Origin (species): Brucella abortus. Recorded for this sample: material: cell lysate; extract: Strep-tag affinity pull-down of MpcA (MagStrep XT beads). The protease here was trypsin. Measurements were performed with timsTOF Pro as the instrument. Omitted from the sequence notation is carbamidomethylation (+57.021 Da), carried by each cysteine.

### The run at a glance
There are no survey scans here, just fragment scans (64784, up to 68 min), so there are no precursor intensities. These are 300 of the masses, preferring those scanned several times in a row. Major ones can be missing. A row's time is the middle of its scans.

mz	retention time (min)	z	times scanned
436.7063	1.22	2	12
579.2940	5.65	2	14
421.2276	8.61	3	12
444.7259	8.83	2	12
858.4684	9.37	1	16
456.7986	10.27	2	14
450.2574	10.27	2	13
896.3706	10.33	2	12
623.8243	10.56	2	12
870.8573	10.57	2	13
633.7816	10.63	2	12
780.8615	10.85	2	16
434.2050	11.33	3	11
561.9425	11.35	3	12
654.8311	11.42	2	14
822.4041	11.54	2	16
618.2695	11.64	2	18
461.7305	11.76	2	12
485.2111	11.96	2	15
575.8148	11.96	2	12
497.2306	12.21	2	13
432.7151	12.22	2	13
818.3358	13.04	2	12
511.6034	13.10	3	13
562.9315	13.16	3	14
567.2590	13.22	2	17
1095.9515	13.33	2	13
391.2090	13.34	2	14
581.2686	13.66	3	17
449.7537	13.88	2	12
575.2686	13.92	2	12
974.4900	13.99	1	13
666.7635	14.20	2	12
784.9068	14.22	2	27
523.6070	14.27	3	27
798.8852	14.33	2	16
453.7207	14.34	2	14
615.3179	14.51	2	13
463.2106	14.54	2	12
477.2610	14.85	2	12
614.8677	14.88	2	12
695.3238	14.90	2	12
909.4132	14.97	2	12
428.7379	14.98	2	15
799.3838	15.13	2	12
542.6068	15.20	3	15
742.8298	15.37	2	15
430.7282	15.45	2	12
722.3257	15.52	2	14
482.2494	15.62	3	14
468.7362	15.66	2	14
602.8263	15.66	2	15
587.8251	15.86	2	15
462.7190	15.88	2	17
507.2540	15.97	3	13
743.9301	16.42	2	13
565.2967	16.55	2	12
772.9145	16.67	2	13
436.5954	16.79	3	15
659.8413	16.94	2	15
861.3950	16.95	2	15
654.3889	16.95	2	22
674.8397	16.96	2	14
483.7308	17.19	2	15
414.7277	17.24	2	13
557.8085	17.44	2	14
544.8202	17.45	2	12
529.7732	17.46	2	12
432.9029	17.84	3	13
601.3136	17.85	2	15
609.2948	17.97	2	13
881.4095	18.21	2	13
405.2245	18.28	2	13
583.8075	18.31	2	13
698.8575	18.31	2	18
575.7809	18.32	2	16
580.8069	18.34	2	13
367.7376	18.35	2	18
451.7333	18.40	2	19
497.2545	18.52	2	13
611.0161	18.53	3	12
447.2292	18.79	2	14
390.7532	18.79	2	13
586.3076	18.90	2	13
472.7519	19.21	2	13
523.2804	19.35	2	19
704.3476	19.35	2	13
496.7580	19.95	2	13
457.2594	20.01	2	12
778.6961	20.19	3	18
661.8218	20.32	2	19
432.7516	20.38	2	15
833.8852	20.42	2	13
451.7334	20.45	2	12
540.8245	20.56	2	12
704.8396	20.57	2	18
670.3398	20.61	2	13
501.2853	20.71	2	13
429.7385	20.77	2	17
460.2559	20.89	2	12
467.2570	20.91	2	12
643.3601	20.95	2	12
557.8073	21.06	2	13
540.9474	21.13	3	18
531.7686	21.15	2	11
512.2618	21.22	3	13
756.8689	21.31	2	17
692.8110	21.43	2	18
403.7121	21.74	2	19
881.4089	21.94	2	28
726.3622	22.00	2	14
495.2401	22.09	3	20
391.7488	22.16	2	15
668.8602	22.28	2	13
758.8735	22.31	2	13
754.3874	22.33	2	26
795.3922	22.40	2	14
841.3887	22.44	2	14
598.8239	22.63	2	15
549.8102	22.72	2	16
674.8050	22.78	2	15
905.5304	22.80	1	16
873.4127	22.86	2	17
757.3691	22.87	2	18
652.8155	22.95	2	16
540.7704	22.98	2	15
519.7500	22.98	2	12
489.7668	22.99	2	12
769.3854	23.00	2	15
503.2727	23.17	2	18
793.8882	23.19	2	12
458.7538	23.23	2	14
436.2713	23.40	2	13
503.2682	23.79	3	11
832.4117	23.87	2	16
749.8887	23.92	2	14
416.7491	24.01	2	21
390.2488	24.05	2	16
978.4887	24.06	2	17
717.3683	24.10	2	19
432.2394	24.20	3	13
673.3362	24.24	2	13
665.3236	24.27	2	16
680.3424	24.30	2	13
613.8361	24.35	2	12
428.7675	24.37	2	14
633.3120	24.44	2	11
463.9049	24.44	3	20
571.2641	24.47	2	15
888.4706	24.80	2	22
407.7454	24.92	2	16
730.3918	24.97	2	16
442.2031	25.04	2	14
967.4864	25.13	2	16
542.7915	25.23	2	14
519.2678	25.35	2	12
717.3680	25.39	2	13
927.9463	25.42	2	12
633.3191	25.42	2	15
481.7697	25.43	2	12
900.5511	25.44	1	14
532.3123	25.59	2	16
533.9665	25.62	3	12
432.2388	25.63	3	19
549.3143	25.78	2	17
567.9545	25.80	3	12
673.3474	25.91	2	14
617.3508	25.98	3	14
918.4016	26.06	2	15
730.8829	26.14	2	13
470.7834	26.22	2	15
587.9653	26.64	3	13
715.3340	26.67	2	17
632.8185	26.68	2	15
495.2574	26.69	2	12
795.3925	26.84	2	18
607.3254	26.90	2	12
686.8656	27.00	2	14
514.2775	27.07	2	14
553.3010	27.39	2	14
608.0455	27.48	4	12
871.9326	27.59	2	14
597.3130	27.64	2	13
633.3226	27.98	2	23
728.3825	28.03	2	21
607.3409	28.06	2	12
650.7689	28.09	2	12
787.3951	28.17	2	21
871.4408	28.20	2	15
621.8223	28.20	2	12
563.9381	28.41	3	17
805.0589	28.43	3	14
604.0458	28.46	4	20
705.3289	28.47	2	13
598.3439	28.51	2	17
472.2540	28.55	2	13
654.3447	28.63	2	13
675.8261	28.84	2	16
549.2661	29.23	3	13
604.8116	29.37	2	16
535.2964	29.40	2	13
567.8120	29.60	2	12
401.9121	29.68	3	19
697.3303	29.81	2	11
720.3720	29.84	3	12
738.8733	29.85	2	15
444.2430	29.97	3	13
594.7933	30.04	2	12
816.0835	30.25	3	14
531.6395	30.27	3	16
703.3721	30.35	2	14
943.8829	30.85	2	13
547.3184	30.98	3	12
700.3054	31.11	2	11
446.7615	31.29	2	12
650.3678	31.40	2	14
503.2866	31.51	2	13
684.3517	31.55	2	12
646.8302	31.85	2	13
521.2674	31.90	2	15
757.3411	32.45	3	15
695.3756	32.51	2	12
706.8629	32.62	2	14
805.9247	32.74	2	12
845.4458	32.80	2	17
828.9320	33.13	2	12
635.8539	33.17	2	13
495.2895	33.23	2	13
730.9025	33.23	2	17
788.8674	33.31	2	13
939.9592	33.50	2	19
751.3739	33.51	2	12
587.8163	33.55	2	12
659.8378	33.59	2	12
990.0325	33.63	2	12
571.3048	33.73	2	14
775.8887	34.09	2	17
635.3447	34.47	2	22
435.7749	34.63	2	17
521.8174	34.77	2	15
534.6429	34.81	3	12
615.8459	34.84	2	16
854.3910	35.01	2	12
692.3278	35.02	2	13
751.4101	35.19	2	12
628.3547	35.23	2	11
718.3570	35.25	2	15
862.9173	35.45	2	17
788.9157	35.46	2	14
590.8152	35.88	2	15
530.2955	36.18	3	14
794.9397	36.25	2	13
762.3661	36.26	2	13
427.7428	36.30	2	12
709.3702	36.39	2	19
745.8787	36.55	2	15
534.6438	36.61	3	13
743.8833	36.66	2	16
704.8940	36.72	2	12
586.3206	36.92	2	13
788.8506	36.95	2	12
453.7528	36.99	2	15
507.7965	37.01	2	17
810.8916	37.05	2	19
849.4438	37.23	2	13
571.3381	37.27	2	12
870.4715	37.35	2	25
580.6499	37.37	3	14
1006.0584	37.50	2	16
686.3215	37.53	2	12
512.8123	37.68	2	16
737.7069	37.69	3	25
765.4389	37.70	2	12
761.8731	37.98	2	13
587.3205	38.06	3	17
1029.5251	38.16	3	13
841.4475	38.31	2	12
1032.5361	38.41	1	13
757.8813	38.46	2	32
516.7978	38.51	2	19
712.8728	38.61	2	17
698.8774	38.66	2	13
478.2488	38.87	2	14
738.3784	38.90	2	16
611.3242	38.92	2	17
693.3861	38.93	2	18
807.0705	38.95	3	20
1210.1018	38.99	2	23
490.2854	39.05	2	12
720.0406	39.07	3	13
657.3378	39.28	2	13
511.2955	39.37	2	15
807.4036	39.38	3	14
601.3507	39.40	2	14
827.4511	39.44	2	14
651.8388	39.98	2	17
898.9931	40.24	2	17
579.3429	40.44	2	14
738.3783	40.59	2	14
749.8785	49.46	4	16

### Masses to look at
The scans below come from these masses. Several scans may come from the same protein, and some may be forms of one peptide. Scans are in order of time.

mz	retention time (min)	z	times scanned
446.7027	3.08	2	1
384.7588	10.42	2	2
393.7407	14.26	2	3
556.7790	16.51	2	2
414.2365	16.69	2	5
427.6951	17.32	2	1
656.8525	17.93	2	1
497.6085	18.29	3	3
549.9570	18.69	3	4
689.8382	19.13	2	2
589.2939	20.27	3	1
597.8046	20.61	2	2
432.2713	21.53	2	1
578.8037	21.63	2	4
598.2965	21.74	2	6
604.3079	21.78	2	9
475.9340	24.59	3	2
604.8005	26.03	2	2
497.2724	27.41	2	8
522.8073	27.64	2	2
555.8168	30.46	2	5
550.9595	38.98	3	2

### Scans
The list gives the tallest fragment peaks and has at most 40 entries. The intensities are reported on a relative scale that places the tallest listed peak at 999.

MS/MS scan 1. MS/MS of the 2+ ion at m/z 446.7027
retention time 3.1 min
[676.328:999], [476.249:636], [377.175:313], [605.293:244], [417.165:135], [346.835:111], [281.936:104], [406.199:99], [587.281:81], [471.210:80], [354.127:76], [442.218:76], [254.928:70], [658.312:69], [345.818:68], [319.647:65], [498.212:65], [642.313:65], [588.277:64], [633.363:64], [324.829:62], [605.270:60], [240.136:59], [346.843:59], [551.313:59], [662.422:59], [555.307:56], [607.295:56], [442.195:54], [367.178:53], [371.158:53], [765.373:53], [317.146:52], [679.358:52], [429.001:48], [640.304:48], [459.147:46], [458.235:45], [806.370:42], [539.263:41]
Explained peaks:
377.175	y3+
417.165	b4+
458.235	y4-H2O+
476.249	y4+
587.281	y5-H2O+
605.293	y5+
658.312	y6-H2O+
676.328	y6+
Likeliest peptide: SEAEVSDR
Probability correct: 0.99
Other possibilities: nothing close

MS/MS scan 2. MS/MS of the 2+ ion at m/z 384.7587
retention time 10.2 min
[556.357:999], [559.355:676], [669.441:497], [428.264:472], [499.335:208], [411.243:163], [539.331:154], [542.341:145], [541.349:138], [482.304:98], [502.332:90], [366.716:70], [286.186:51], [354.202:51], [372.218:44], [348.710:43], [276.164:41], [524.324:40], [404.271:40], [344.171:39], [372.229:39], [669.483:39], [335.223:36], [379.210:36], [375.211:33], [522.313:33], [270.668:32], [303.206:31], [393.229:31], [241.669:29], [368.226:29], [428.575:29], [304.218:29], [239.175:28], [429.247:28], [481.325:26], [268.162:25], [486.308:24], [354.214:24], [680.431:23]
Explained peaks:
286.186	y2-NH3+
335.223	y6++
481.325	y4-H2O+
482.304	y4-NH3+
499.335	y4+
539.331	y5-NH3+
556.357	y5+
669.441	y6+
Likeliest peptide: VLGPVRK
Probability correct: 0.98
Other possibilities: nothing close

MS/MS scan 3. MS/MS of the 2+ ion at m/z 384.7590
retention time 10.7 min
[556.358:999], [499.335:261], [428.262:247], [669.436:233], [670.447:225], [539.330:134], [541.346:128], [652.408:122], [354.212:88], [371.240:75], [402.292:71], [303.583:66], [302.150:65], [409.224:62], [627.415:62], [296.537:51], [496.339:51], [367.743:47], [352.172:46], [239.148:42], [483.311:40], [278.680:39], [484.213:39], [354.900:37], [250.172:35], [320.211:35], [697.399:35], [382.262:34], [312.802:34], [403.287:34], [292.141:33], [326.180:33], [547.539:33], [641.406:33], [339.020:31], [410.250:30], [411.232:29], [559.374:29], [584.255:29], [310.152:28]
Same precursor as scan 2 and at about the same time. The peaks in common include scan 2's y4+, y5+ and y6+.
Explained peaks:
250.172	y4++
278.680	y5++
410.250	internal GPVR
499.335	y4+
539.330	y5-NH3+
556.358	y5+
652.408	y6-NH3+
669.436	y6+
Likeliest peptide: VLGPVRK
Probability correct: 0.90
Other possibilities: nothing close

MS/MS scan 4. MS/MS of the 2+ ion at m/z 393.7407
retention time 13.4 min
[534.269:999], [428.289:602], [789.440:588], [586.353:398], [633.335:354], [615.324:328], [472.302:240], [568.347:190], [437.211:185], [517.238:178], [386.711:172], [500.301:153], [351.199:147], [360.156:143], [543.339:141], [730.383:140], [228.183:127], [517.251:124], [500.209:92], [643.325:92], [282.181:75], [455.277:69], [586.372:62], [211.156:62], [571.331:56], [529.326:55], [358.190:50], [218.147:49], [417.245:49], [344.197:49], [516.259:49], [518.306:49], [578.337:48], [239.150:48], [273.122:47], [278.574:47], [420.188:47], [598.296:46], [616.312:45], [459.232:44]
Explained peaks:
218.147	y2+
282.181	internal PIA
428.289	y4+
529.326	y5+
568.347	y6-H2O+
586.353	y6+
Likeliest peptide: TVGTPIAK
Probability correct: 0.99
Other possibilities: nothing close

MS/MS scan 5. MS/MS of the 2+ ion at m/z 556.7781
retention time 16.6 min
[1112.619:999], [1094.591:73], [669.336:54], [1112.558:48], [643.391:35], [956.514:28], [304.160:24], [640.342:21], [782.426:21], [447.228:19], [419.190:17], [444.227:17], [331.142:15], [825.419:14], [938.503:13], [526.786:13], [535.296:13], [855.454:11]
Explained peaks:
304.160	y2+
331.142	b3+
419.190	y3+
444.227	b4+
447.228	y7-NH3++
669.336	y5+
782.426	y6+
1112.558	prec+
Likeliest peptide: AMQIIHDER
Probability correct: 0.90
Other possibilities: nothing close
Likely also present: RTPDAVANLR (2+), giving b6+ 640.342, y6+ 643.391, b8+ 825.419, b9+ 938.503, y9+ 956.514

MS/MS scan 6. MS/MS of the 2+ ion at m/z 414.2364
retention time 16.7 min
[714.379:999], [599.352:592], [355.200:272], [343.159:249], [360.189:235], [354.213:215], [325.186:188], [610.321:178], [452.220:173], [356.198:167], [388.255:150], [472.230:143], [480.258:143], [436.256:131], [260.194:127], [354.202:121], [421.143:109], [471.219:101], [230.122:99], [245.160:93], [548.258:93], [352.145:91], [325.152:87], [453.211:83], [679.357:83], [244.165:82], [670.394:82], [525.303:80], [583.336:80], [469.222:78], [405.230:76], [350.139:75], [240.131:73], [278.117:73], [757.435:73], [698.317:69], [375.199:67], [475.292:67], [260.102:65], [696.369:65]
Explained peaks:
244.165	y2+
343.159	internal DLN
354.213	y3-H2O+
355.200	y3-NH3+
405.230	prec-H2O++
471.219	internal DLNQ
599.352	y5+
696.369	y6-H2O+
714.379	y6+
Likeliest peptide: LDLNQPK
Probability correct: 0.95
Other possibilities: nothing close

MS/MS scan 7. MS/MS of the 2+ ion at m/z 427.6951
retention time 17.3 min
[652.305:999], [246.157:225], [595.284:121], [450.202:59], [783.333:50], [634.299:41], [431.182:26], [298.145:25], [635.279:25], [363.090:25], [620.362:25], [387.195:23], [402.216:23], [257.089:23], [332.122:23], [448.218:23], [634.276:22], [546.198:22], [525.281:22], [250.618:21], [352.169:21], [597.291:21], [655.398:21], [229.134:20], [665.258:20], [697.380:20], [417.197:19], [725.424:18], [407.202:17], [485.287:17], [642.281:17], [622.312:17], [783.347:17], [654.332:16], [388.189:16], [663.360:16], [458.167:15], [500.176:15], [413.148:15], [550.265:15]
Explained peaks:
229.134	y2-NH3+
246.157	y2+
298.145	y5++
448.218	y4+
595.284	y5+
634.299	y6-H2O+
635.279	y6-NH3+
652.305	y6+
783.347	y7+
Likeliest peptide: AMGFSDAR
Probability correct: 0.99
Other possibilities: nothing close

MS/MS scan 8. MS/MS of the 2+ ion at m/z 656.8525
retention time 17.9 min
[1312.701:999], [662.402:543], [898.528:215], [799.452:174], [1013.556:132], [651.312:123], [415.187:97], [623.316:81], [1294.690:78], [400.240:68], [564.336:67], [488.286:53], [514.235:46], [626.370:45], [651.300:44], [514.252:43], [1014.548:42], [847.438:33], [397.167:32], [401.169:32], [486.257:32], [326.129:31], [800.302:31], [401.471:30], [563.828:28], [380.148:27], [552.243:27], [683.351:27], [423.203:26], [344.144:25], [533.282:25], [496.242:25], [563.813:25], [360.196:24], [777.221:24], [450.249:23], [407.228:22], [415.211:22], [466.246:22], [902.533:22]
Explained peaks:
344.144	internal DLD
415.187	b4+
415.211	b8-H2O++
486.257	a5+
488.286	internal PVYK
496.242	b5-H2O+
514.252	b5+
563.828	y9++
623.316	a6+
651.312	b6+
662.402	y5+
799.452	y6+
847.438	b8+
898.528	y7+
1013.556	y8+
1312.701	prec+
Likeliest peptide: ADLDVHPVYKR
Probability correct: 0.99
Other possibilities: nothing close

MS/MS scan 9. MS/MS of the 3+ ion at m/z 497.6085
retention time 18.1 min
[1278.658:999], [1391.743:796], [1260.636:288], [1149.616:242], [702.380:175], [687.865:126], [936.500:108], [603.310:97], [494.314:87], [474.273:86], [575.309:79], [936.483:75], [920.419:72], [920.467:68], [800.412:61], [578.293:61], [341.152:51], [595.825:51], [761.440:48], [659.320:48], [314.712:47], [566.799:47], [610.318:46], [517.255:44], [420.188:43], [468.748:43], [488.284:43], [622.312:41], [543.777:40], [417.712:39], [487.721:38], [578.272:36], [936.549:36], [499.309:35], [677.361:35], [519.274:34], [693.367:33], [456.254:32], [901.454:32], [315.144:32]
Explained peaks:
456.254	y4-H2O+
468.748	y8++
474.273	y4+
566.799	b10++
575.309	y10++
603.310	y5+
687.865	y12-NH3++
702.380	y6+
936.483	y8+
1149.616	y10+
1260.636	y11-H2O+
1278.658	y11+
1391.743	y12+
Likeliest peptide: VIEGRPHVEDAIR
Probability correct: 0.99
Other possibilities: nothing close

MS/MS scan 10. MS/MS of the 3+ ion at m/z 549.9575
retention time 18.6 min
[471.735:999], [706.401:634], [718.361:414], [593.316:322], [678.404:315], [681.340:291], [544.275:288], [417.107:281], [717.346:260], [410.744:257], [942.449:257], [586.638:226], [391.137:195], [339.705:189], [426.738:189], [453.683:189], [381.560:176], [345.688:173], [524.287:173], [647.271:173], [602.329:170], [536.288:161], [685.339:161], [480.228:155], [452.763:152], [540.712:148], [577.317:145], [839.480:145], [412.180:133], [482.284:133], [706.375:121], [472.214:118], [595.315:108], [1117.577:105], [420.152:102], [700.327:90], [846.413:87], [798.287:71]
Explained peaks:
412.180	internal PQDA
471.735	y8++
480.228	internal REHG
536.288	b4+
544.275	prec-NH3+++
593.316	b5+
602.329	y5+
678.404	a6+
700.327	y6-NH3+
706.401	b6+
717.346	y6+
942.449	y8+
1117.577	b10+
Likeliest peptide: IREHGLPQDAENLR
Probability correct: 0.90
Other possibilities: nothing close

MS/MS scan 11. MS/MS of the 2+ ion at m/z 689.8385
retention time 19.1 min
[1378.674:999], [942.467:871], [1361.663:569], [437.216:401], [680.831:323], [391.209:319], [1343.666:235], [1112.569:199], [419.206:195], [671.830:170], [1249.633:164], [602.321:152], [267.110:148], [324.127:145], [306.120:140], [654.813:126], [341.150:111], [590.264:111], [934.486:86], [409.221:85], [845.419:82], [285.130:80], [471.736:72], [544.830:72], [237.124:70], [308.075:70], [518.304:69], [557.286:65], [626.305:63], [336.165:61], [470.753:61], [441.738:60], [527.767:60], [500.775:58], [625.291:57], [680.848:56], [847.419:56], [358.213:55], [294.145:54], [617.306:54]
Relative to scan 10, this peptide measures about 269.19 Da lighter. The peaks in common include scan 10's y5+, y8+ and y8++. Shifted by that mass: scan 10's b5+ to 324.127 (b3+ here), b6+ to 437.216 (b4+ here).
Explained peaks:
267.110	b2+
306.120	b3-H2O+
324.127	b3+
409.221	a4+
419.206	b4-H2O+
437.216	b4+
471.736	y8++
602.321	y5+
680.831	prec-H2O++
845.419	y7+
942.467	y8+
1112.569	y10+
1249.633	y11+
1378.674	prec+
Likeliest peptide: EHGLPQDAENLR
Probability correct: 0.99
Other possibilities: nothing close

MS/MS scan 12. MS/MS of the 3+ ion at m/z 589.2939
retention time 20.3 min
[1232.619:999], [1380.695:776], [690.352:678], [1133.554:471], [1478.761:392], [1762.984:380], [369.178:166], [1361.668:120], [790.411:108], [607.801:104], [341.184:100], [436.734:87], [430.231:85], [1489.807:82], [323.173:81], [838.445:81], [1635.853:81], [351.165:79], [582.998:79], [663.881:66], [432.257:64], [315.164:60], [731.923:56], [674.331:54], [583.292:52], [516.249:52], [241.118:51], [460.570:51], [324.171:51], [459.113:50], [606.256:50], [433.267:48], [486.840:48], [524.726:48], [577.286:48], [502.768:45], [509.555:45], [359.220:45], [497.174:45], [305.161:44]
Explained peaks:
369.178	b4-H2O+
432.257	y3+
516.249	b5-H2O+
583.292	prec-H2O+++
690.352	y11++
790.411	y13++
1133.554	y9+
1232.619	y10+
1361.668	y11-H2O+
1478.761	y12+
Likeliest peptide: EGTVFVSVRDEDKER
Probability correct: 0.90
Other possibilities: nothing close

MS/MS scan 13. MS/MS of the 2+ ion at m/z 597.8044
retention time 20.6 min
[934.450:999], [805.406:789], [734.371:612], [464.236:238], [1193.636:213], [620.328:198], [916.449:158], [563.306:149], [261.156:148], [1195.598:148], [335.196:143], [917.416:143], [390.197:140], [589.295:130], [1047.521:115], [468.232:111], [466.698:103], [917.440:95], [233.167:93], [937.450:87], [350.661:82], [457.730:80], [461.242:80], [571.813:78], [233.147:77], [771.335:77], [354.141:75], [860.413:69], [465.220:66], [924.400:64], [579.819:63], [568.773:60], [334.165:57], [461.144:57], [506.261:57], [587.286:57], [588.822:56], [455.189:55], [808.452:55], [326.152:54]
Explained peaks:
233.167	a2+
261.156	b2+
335.196	y3+
390.197	b3+
461.242	b4+
464.236	y4+
563.306	y5+
589.295	prec-NH3++
620.328	y6+
734.371	y7+
805.406	y8+
860.413	b8+
916.449	y9-H2O+
917.416	y9-NH3+
934.450	y9+
1047.521	y10+
Likeliest peptide: FLEANGVESTK
Probability correct: 0.99
Other possibilities: nothing close

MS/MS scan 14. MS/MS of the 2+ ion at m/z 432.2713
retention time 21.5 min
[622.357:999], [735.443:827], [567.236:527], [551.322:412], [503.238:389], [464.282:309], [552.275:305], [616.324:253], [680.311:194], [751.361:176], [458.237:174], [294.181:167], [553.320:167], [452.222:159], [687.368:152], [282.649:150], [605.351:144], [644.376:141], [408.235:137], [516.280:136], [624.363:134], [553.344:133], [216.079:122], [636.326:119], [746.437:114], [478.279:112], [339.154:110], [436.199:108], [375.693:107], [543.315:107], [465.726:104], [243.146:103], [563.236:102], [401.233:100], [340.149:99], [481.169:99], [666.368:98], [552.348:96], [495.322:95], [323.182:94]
Explained peaks:
294.181	y2+
464.282	y4+
495.322	b5-H2O+
551.322	y5+
552.348	b6-H2O+
553.344	b6-NH3+
622.357	y6+
735.443	y7+
Likeliest peptide: KLASIGFK
Probability correct: 0.99
Other possibilities: nothing close

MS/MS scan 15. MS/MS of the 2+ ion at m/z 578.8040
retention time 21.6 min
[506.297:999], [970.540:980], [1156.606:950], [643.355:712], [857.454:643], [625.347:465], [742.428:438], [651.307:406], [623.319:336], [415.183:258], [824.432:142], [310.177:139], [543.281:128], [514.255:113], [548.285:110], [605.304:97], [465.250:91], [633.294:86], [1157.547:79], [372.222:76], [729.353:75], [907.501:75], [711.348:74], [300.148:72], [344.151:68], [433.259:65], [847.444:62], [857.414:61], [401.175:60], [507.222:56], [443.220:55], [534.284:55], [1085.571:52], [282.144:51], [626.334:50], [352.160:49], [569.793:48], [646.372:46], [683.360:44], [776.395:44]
Relative to scan 8, this peptide measures about 156.10 Da lighter. The peaks in common include scan 8's b4+, b5+, b6+ and b8+. Shifted by that mass: scan 8's y5+ to 506.297 (y4+ here), y6+ to 643.355 (y5+ here), y7+ to 742.428 (y6+ here), y8+ to 857.454 (y7+ here).
Explained peaks:
282.144	b3-H2O+
310.177	y2+
352.160	internal DVH
415.183	b4+
433.259	internal VHPV
465.250	internal LDVH
506.297	y4+
514.255	b5+
534.284	y9-H2O++
543.281	y9++
569.793	prec-H2O++
623.319	a6+
626.334	y5-NH3+
633.294	b6-H2O+
643.355	y5+
651.307	b6+
742.428	y6+
847.444	b8+
857.454	y7+
970.540	y8+
1085.571	y9+
1156.606	prec+
Likeliest peptide: ADLDVHPVYK
Probability correct: 0.99
Other possibilities: nothing close

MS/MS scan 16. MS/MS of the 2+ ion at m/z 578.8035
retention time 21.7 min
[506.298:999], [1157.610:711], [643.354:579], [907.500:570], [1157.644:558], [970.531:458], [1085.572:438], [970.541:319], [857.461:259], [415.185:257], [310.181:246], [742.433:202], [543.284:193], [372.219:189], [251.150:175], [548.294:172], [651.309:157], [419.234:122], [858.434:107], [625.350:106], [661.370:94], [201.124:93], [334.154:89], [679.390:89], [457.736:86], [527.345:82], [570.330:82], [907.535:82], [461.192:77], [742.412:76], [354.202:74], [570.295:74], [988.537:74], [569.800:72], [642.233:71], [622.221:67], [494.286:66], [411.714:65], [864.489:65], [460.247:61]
The same precursor as scan 15 and at about the same time. The peaks in common include scan 15's y2+, y4+, y5+, y6+, y7+, y8+, y9+ and y9++.
Explained peaks:
310.181	y2+
415.185	b4+
506.298	y4+
543.284	y9++
569.800	prec-H2O++
570.295	prec-NH3++
643.354	y5+
651.309	b6+
742.433	y6+
857.461	y7+
970.531	y8+
1085.572	y9+
Likeliest peptide: ADLDVHPVYK
Probability correct: 0.99
Other possibilities: nothing close

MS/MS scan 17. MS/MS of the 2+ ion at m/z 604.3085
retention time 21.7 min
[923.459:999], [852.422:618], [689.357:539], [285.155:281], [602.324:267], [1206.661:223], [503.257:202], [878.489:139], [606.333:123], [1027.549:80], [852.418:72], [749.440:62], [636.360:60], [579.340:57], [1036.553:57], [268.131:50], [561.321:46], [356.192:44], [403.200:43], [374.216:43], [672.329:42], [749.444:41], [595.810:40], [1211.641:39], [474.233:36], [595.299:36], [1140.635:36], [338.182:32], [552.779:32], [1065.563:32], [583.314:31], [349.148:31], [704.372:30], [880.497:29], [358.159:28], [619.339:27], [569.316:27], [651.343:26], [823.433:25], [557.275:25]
Explained peaks:
268.131	b3-NH3+
285.155	b3+
338.182	b4-H2O+
356.192	b4+
374.216	y3+
503.257	y4+
595.299	prec-H2O++
602.324	y5+
672.329	y6-NH3+
689.357	y6+
852.422	y7+
923.459	y8+
1036.553	y9+
Likeliest peptide: NGIAYSVEQAR
Probability correct: 0.99
Other possibilities: nothing close

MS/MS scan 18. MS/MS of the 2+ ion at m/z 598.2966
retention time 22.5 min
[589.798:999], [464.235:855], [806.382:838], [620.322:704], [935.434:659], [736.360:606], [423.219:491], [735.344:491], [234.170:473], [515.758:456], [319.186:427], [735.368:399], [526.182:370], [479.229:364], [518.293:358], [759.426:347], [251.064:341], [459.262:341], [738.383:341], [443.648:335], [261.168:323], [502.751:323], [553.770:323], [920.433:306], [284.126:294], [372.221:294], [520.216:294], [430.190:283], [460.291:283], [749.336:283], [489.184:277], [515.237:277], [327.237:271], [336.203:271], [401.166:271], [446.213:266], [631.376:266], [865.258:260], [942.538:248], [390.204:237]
Compared with scan 13, this peptide measures about 0.98 Da heavier. The peaks in common include scan 13's b3+, y4+ and y6+. Moved by the same mass: scan 13's y7+ to 735.344, y8+ to 806.382, y9+ to 935.434.
Explained peaks:
390.204	b3+
401.166	internal N[Deamidated]GVE
464.235	y4+
515.758	y10-H2O++
620.322	y6+
735.344	y7+
806.382	y8+
935.434	y9+
Likeliest peptide: FLEAN[Deamidated]GVESTK
Probability correct: 0.99
Other possibilities: nothing close

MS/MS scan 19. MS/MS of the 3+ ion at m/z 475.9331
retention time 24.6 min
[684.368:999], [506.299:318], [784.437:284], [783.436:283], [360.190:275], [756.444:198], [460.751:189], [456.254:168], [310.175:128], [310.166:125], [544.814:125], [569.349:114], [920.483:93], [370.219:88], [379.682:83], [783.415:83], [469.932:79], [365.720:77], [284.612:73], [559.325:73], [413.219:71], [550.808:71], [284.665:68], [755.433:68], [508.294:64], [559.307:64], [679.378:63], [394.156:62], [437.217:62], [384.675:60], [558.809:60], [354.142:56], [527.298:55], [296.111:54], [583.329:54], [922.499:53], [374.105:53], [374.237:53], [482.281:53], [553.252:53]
Compared with scan 15, the neutral mass is about 269.18 Da heavier. Recurring here: scan 15's y2+ and y4+. Shifted by that mass: scan 15's b4+ to 684.368 (b6+ here), b5+ to 783.436 (b7+ here), b6+ to 920.483 (b8+ here).
Explained peaks:
310.175	y2+
360.190	internal PVY
456.254	b4+
460.751	b8++
469.932	prec-H2O+++
506.299	y4+
558.809	b10++
559.307	b10++ isotope
569.349	b5+
684.368	b6+
783.436	b7+
784.437	b7+ isotope
920.483	b8+
Likeliest peptide: LRADLDVHPVYK
Probability correct: 0.99
Other possibilities: nothing close

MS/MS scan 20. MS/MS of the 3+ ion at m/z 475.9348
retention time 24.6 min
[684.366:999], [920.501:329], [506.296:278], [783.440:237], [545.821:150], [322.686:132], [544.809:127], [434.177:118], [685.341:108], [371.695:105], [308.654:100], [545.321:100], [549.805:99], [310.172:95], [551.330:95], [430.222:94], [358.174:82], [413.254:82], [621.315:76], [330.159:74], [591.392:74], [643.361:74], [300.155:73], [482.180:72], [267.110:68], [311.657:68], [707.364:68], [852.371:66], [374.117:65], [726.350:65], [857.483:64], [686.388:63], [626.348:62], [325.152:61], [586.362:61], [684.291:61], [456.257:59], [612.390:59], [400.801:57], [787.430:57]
The same precursor as scan 19 and at about the same time. Shared peaks include scan 19's b4+, b6+, b7+, b8+, y2+ and y4+.
Explained peaks:
300.155	internal ADL
310.172	y2+
456.257	b4+
506.296	y4+
549.805	b10-H2O++
551.330	b5-H2O+
643.361	y5+
684.366	b6+
783.440	b7+
920.501	b8+
Likeliest peptide: LRADLDVHPVYK
Probability correct: 0.90
Other possibilities: nothing close

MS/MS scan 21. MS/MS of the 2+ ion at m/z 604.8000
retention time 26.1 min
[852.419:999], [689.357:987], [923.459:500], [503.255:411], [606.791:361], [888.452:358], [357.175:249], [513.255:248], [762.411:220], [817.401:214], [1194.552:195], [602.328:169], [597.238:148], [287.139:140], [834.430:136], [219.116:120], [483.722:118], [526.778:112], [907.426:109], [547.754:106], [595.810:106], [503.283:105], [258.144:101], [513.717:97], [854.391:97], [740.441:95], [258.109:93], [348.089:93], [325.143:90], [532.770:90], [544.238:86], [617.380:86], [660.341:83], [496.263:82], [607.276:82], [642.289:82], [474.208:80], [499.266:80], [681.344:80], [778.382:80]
Relative to scan 17, the neutral mass is about 0.98 Da heavier. Recurring here: that scan's y4+, y5+, y6+, y7+ and y8+. Shifted by that mass: that scan's b4+ to 357.175.
Explained peaks:
258.109	internal EQ
258.144	a3+
357.175	b4+
503.255	y4+
602.328	y5+
607.276	b6+
689.357	y6+
852.419	y7+
923.459	y8+
Likeliest peptide: N[Deamidated]GIAYSVEQAR
Probability correct: 0.95
Other possibilities: nothing close

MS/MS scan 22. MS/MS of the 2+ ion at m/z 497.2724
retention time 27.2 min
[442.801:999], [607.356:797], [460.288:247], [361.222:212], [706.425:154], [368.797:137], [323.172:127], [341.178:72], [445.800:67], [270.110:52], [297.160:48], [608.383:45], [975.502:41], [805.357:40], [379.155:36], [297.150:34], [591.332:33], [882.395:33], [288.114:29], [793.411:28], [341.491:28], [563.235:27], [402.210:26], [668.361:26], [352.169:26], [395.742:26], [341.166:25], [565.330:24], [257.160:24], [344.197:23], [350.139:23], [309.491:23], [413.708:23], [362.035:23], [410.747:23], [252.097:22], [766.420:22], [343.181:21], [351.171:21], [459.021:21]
Compared with scan 12, the neutral mass is about 772.33 Da lighter. Shifted by that mass: that scan's y9+ to 361.222 (y3+ here), y10+ to 460.288 (y4+ here), y12+ to 706.425 (y6+ here).
Explained peaks:
257.160	y2-NH3+
270.110	b3-H2O+
344.197	y3-NH3+
361.222	y3+
460.288	y4+
607.356	y5+
706.425	y6+
Likeliest peptide: EGTVFVSVR
Probability correct: 0.99
Other possibilities: nothing close

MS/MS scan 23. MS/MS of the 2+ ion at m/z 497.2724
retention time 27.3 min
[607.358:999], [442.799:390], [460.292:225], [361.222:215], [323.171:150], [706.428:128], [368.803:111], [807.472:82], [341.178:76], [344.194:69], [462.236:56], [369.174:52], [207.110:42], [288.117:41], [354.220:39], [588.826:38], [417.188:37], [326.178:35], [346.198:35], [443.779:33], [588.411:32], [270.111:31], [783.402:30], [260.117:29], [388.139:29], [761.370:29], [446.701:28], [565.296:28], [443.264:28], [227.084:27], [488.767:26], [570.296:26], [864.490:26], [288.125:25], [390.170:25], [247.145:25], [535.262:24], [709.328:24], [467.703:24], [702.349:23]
The same precursor as scan 22 and at about the same time. Shared peaks include that scan's y3+, y4+, y5+ and y6+.
Explained peaks:
247.145	internal VF
270.111	b3-H2O+
288.117	b3+
344.194	y3-NH3+
361.222	y3+
369.174	b4-H2O+
443.264	y4-NH3+
460.292	y4+
488.767	prec-NH3++
607.358	y5+
702.349	b7-H2O+
706.428	y6+
807.472	y7+
864.490	y8+
Likeliest peptide: EGTVFVSVR
Probability correct: 0.99
Other possibilities: nothing close

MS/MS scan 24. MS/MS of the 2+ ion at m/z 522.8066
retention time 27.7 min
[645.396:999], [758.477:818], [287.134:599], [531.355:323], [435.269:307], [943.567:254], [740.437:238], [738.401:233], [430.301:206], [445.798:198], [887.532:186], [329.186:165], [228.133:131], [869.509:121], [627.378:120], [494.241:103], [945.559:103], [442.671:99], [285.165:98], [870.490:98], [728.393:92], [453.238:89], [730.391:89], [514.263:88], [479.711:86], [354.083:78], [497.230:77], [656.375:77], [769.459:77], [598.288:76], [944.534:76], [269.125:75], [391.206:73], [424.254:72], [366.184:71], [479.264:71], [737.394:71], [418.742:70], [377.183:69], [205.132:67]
Explained peaks:
228.133	internal IN
269.125	b3-H2O+
287.134	b3+
430.301	y4+
497.230	b5-NH3+
514.263	b5+
531.355	y5+
598.288	b6-NH3+
627.378	y6-H2O+
645.396	y6+
728.393	b7+
758.477	y7+
869.509	y8-NH3+
943.567	y9+
Likeliest peptide: TGQINTLLGK
Probability correct: 0.99
Other possibilities: nothing close

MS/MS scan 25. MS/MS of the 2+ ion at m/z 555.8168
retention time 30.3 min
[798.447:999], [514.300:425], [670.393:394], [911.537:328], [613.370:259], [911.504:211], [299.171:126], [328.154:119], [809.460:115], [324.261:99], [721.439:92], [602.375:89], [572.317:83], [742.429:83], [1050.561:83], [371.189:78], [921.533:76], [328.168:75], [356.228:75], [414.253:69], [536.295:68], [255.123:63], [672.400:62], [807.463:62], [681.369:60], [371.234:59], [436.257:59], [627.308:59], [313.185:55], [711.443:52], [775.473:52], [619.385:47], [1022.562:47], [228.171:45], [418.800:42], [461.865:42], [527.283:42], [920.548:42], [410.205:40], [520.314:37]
Explained peaks:
299.171	internal QLG
313.185	b3+
514.300	y4+
613.370	y5+
670.393	y6+
798.447	y8+
911.537	y9+
1022.562	y10-NH3+
Likeliest peptide: AQLGAGVELPR
Probability correct: 0.99
Other possibilities: nothing close
Likely also present: TSLSTVPLYK (2+), giving y4+ 520.314, y5+ 619.385, y7+ 807.463, y8+ 920.548

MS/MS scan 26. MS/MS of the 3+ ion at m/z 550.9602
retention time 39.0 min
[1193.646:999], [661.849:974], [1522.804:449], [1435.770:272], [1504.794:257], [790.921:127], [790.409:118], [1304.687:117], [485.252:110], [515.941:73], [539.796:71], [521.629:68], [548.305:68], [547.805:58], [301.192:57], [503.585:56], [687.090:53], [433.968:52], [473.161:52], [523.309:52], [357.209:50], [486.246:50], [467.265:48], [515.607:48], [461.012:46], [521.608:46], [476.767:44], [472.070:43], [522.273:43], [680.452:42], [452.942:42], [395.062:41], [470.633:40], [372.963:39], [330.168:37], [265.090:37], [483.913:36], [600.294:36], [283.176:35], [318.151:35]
Explained peaks:
330.168	internal SLE
485.252	y3+
661.849	y10++
790.409	y13++
1193.646	y9+
1304.687	y10-H2O+
1435.770	y11+
1504.794	y12-H2O+
1522.804	y12+
Likeliest peptide: AGSLEVRPLQDYFR
Probability correct: 0.90
Other possibilities: nothing close

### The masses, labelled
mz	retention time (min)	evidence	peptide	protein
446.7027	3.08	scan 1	SEAEVSDR	carB
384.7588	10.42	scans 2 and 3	VLGPVRK	carB
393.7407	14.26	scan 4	TVGTPIAK	carB
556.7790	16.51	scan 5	AMQIIHDER	carB
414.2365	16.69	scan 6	LDLNQPK	carB
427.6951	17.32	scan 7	AMGFSDAR	carB
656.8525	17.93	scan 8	ADLDVHPVYKR	carB
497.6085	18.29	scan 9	VIEGRPHVEDAIR	carB
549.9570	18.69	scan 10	IREHGLPQDAENLR	carB
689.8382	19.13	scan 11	EHGLPQDAENLR	carB
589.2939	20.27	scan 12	EGTVFVSVRDEDKER	carB
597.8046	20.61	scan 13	FLEANGVESTK	carB
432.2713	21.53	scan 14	KLASIGFK	carB
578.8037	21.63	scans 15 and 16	ADLDVHPVYK	carB
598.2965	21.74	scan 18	FLEAN[Deamidated]GVESTK	carB
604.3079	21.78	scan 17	NGIAYSVEQAR	carB
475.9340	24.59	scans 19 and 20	LRADLDVHPVYK	carB
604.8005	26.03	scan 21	N[Deamidated]GIAYSVEQAR	carB
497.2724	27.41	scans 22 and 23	EGTVFVSVR	carB
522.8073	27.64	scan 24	TGQINTLLGK	carB
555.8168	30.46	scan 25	AQLGAGVELPR	carB
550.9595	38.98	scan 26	AGSLEVRPLQDYFR	carB

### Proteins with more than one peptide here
- Scans 1, 2, 3, 4, 5, 6, 7, 8, 9, 10, 11, 12, 13, 14, 15, 16, 17, 18, 19, 20, 21, 22, 23, 24, 25 and 26: 20 peptides of Carbamoyl phosphate synthase large chain (carB, Q57C24). These scans cover residues 531-544, 548-555, 570-582, 611-618, 748-765, 787-795, 822-831, 940-947, 1020-1059, 1069-1079, 1083-1095 and 1148-1161 of its 1162 residues.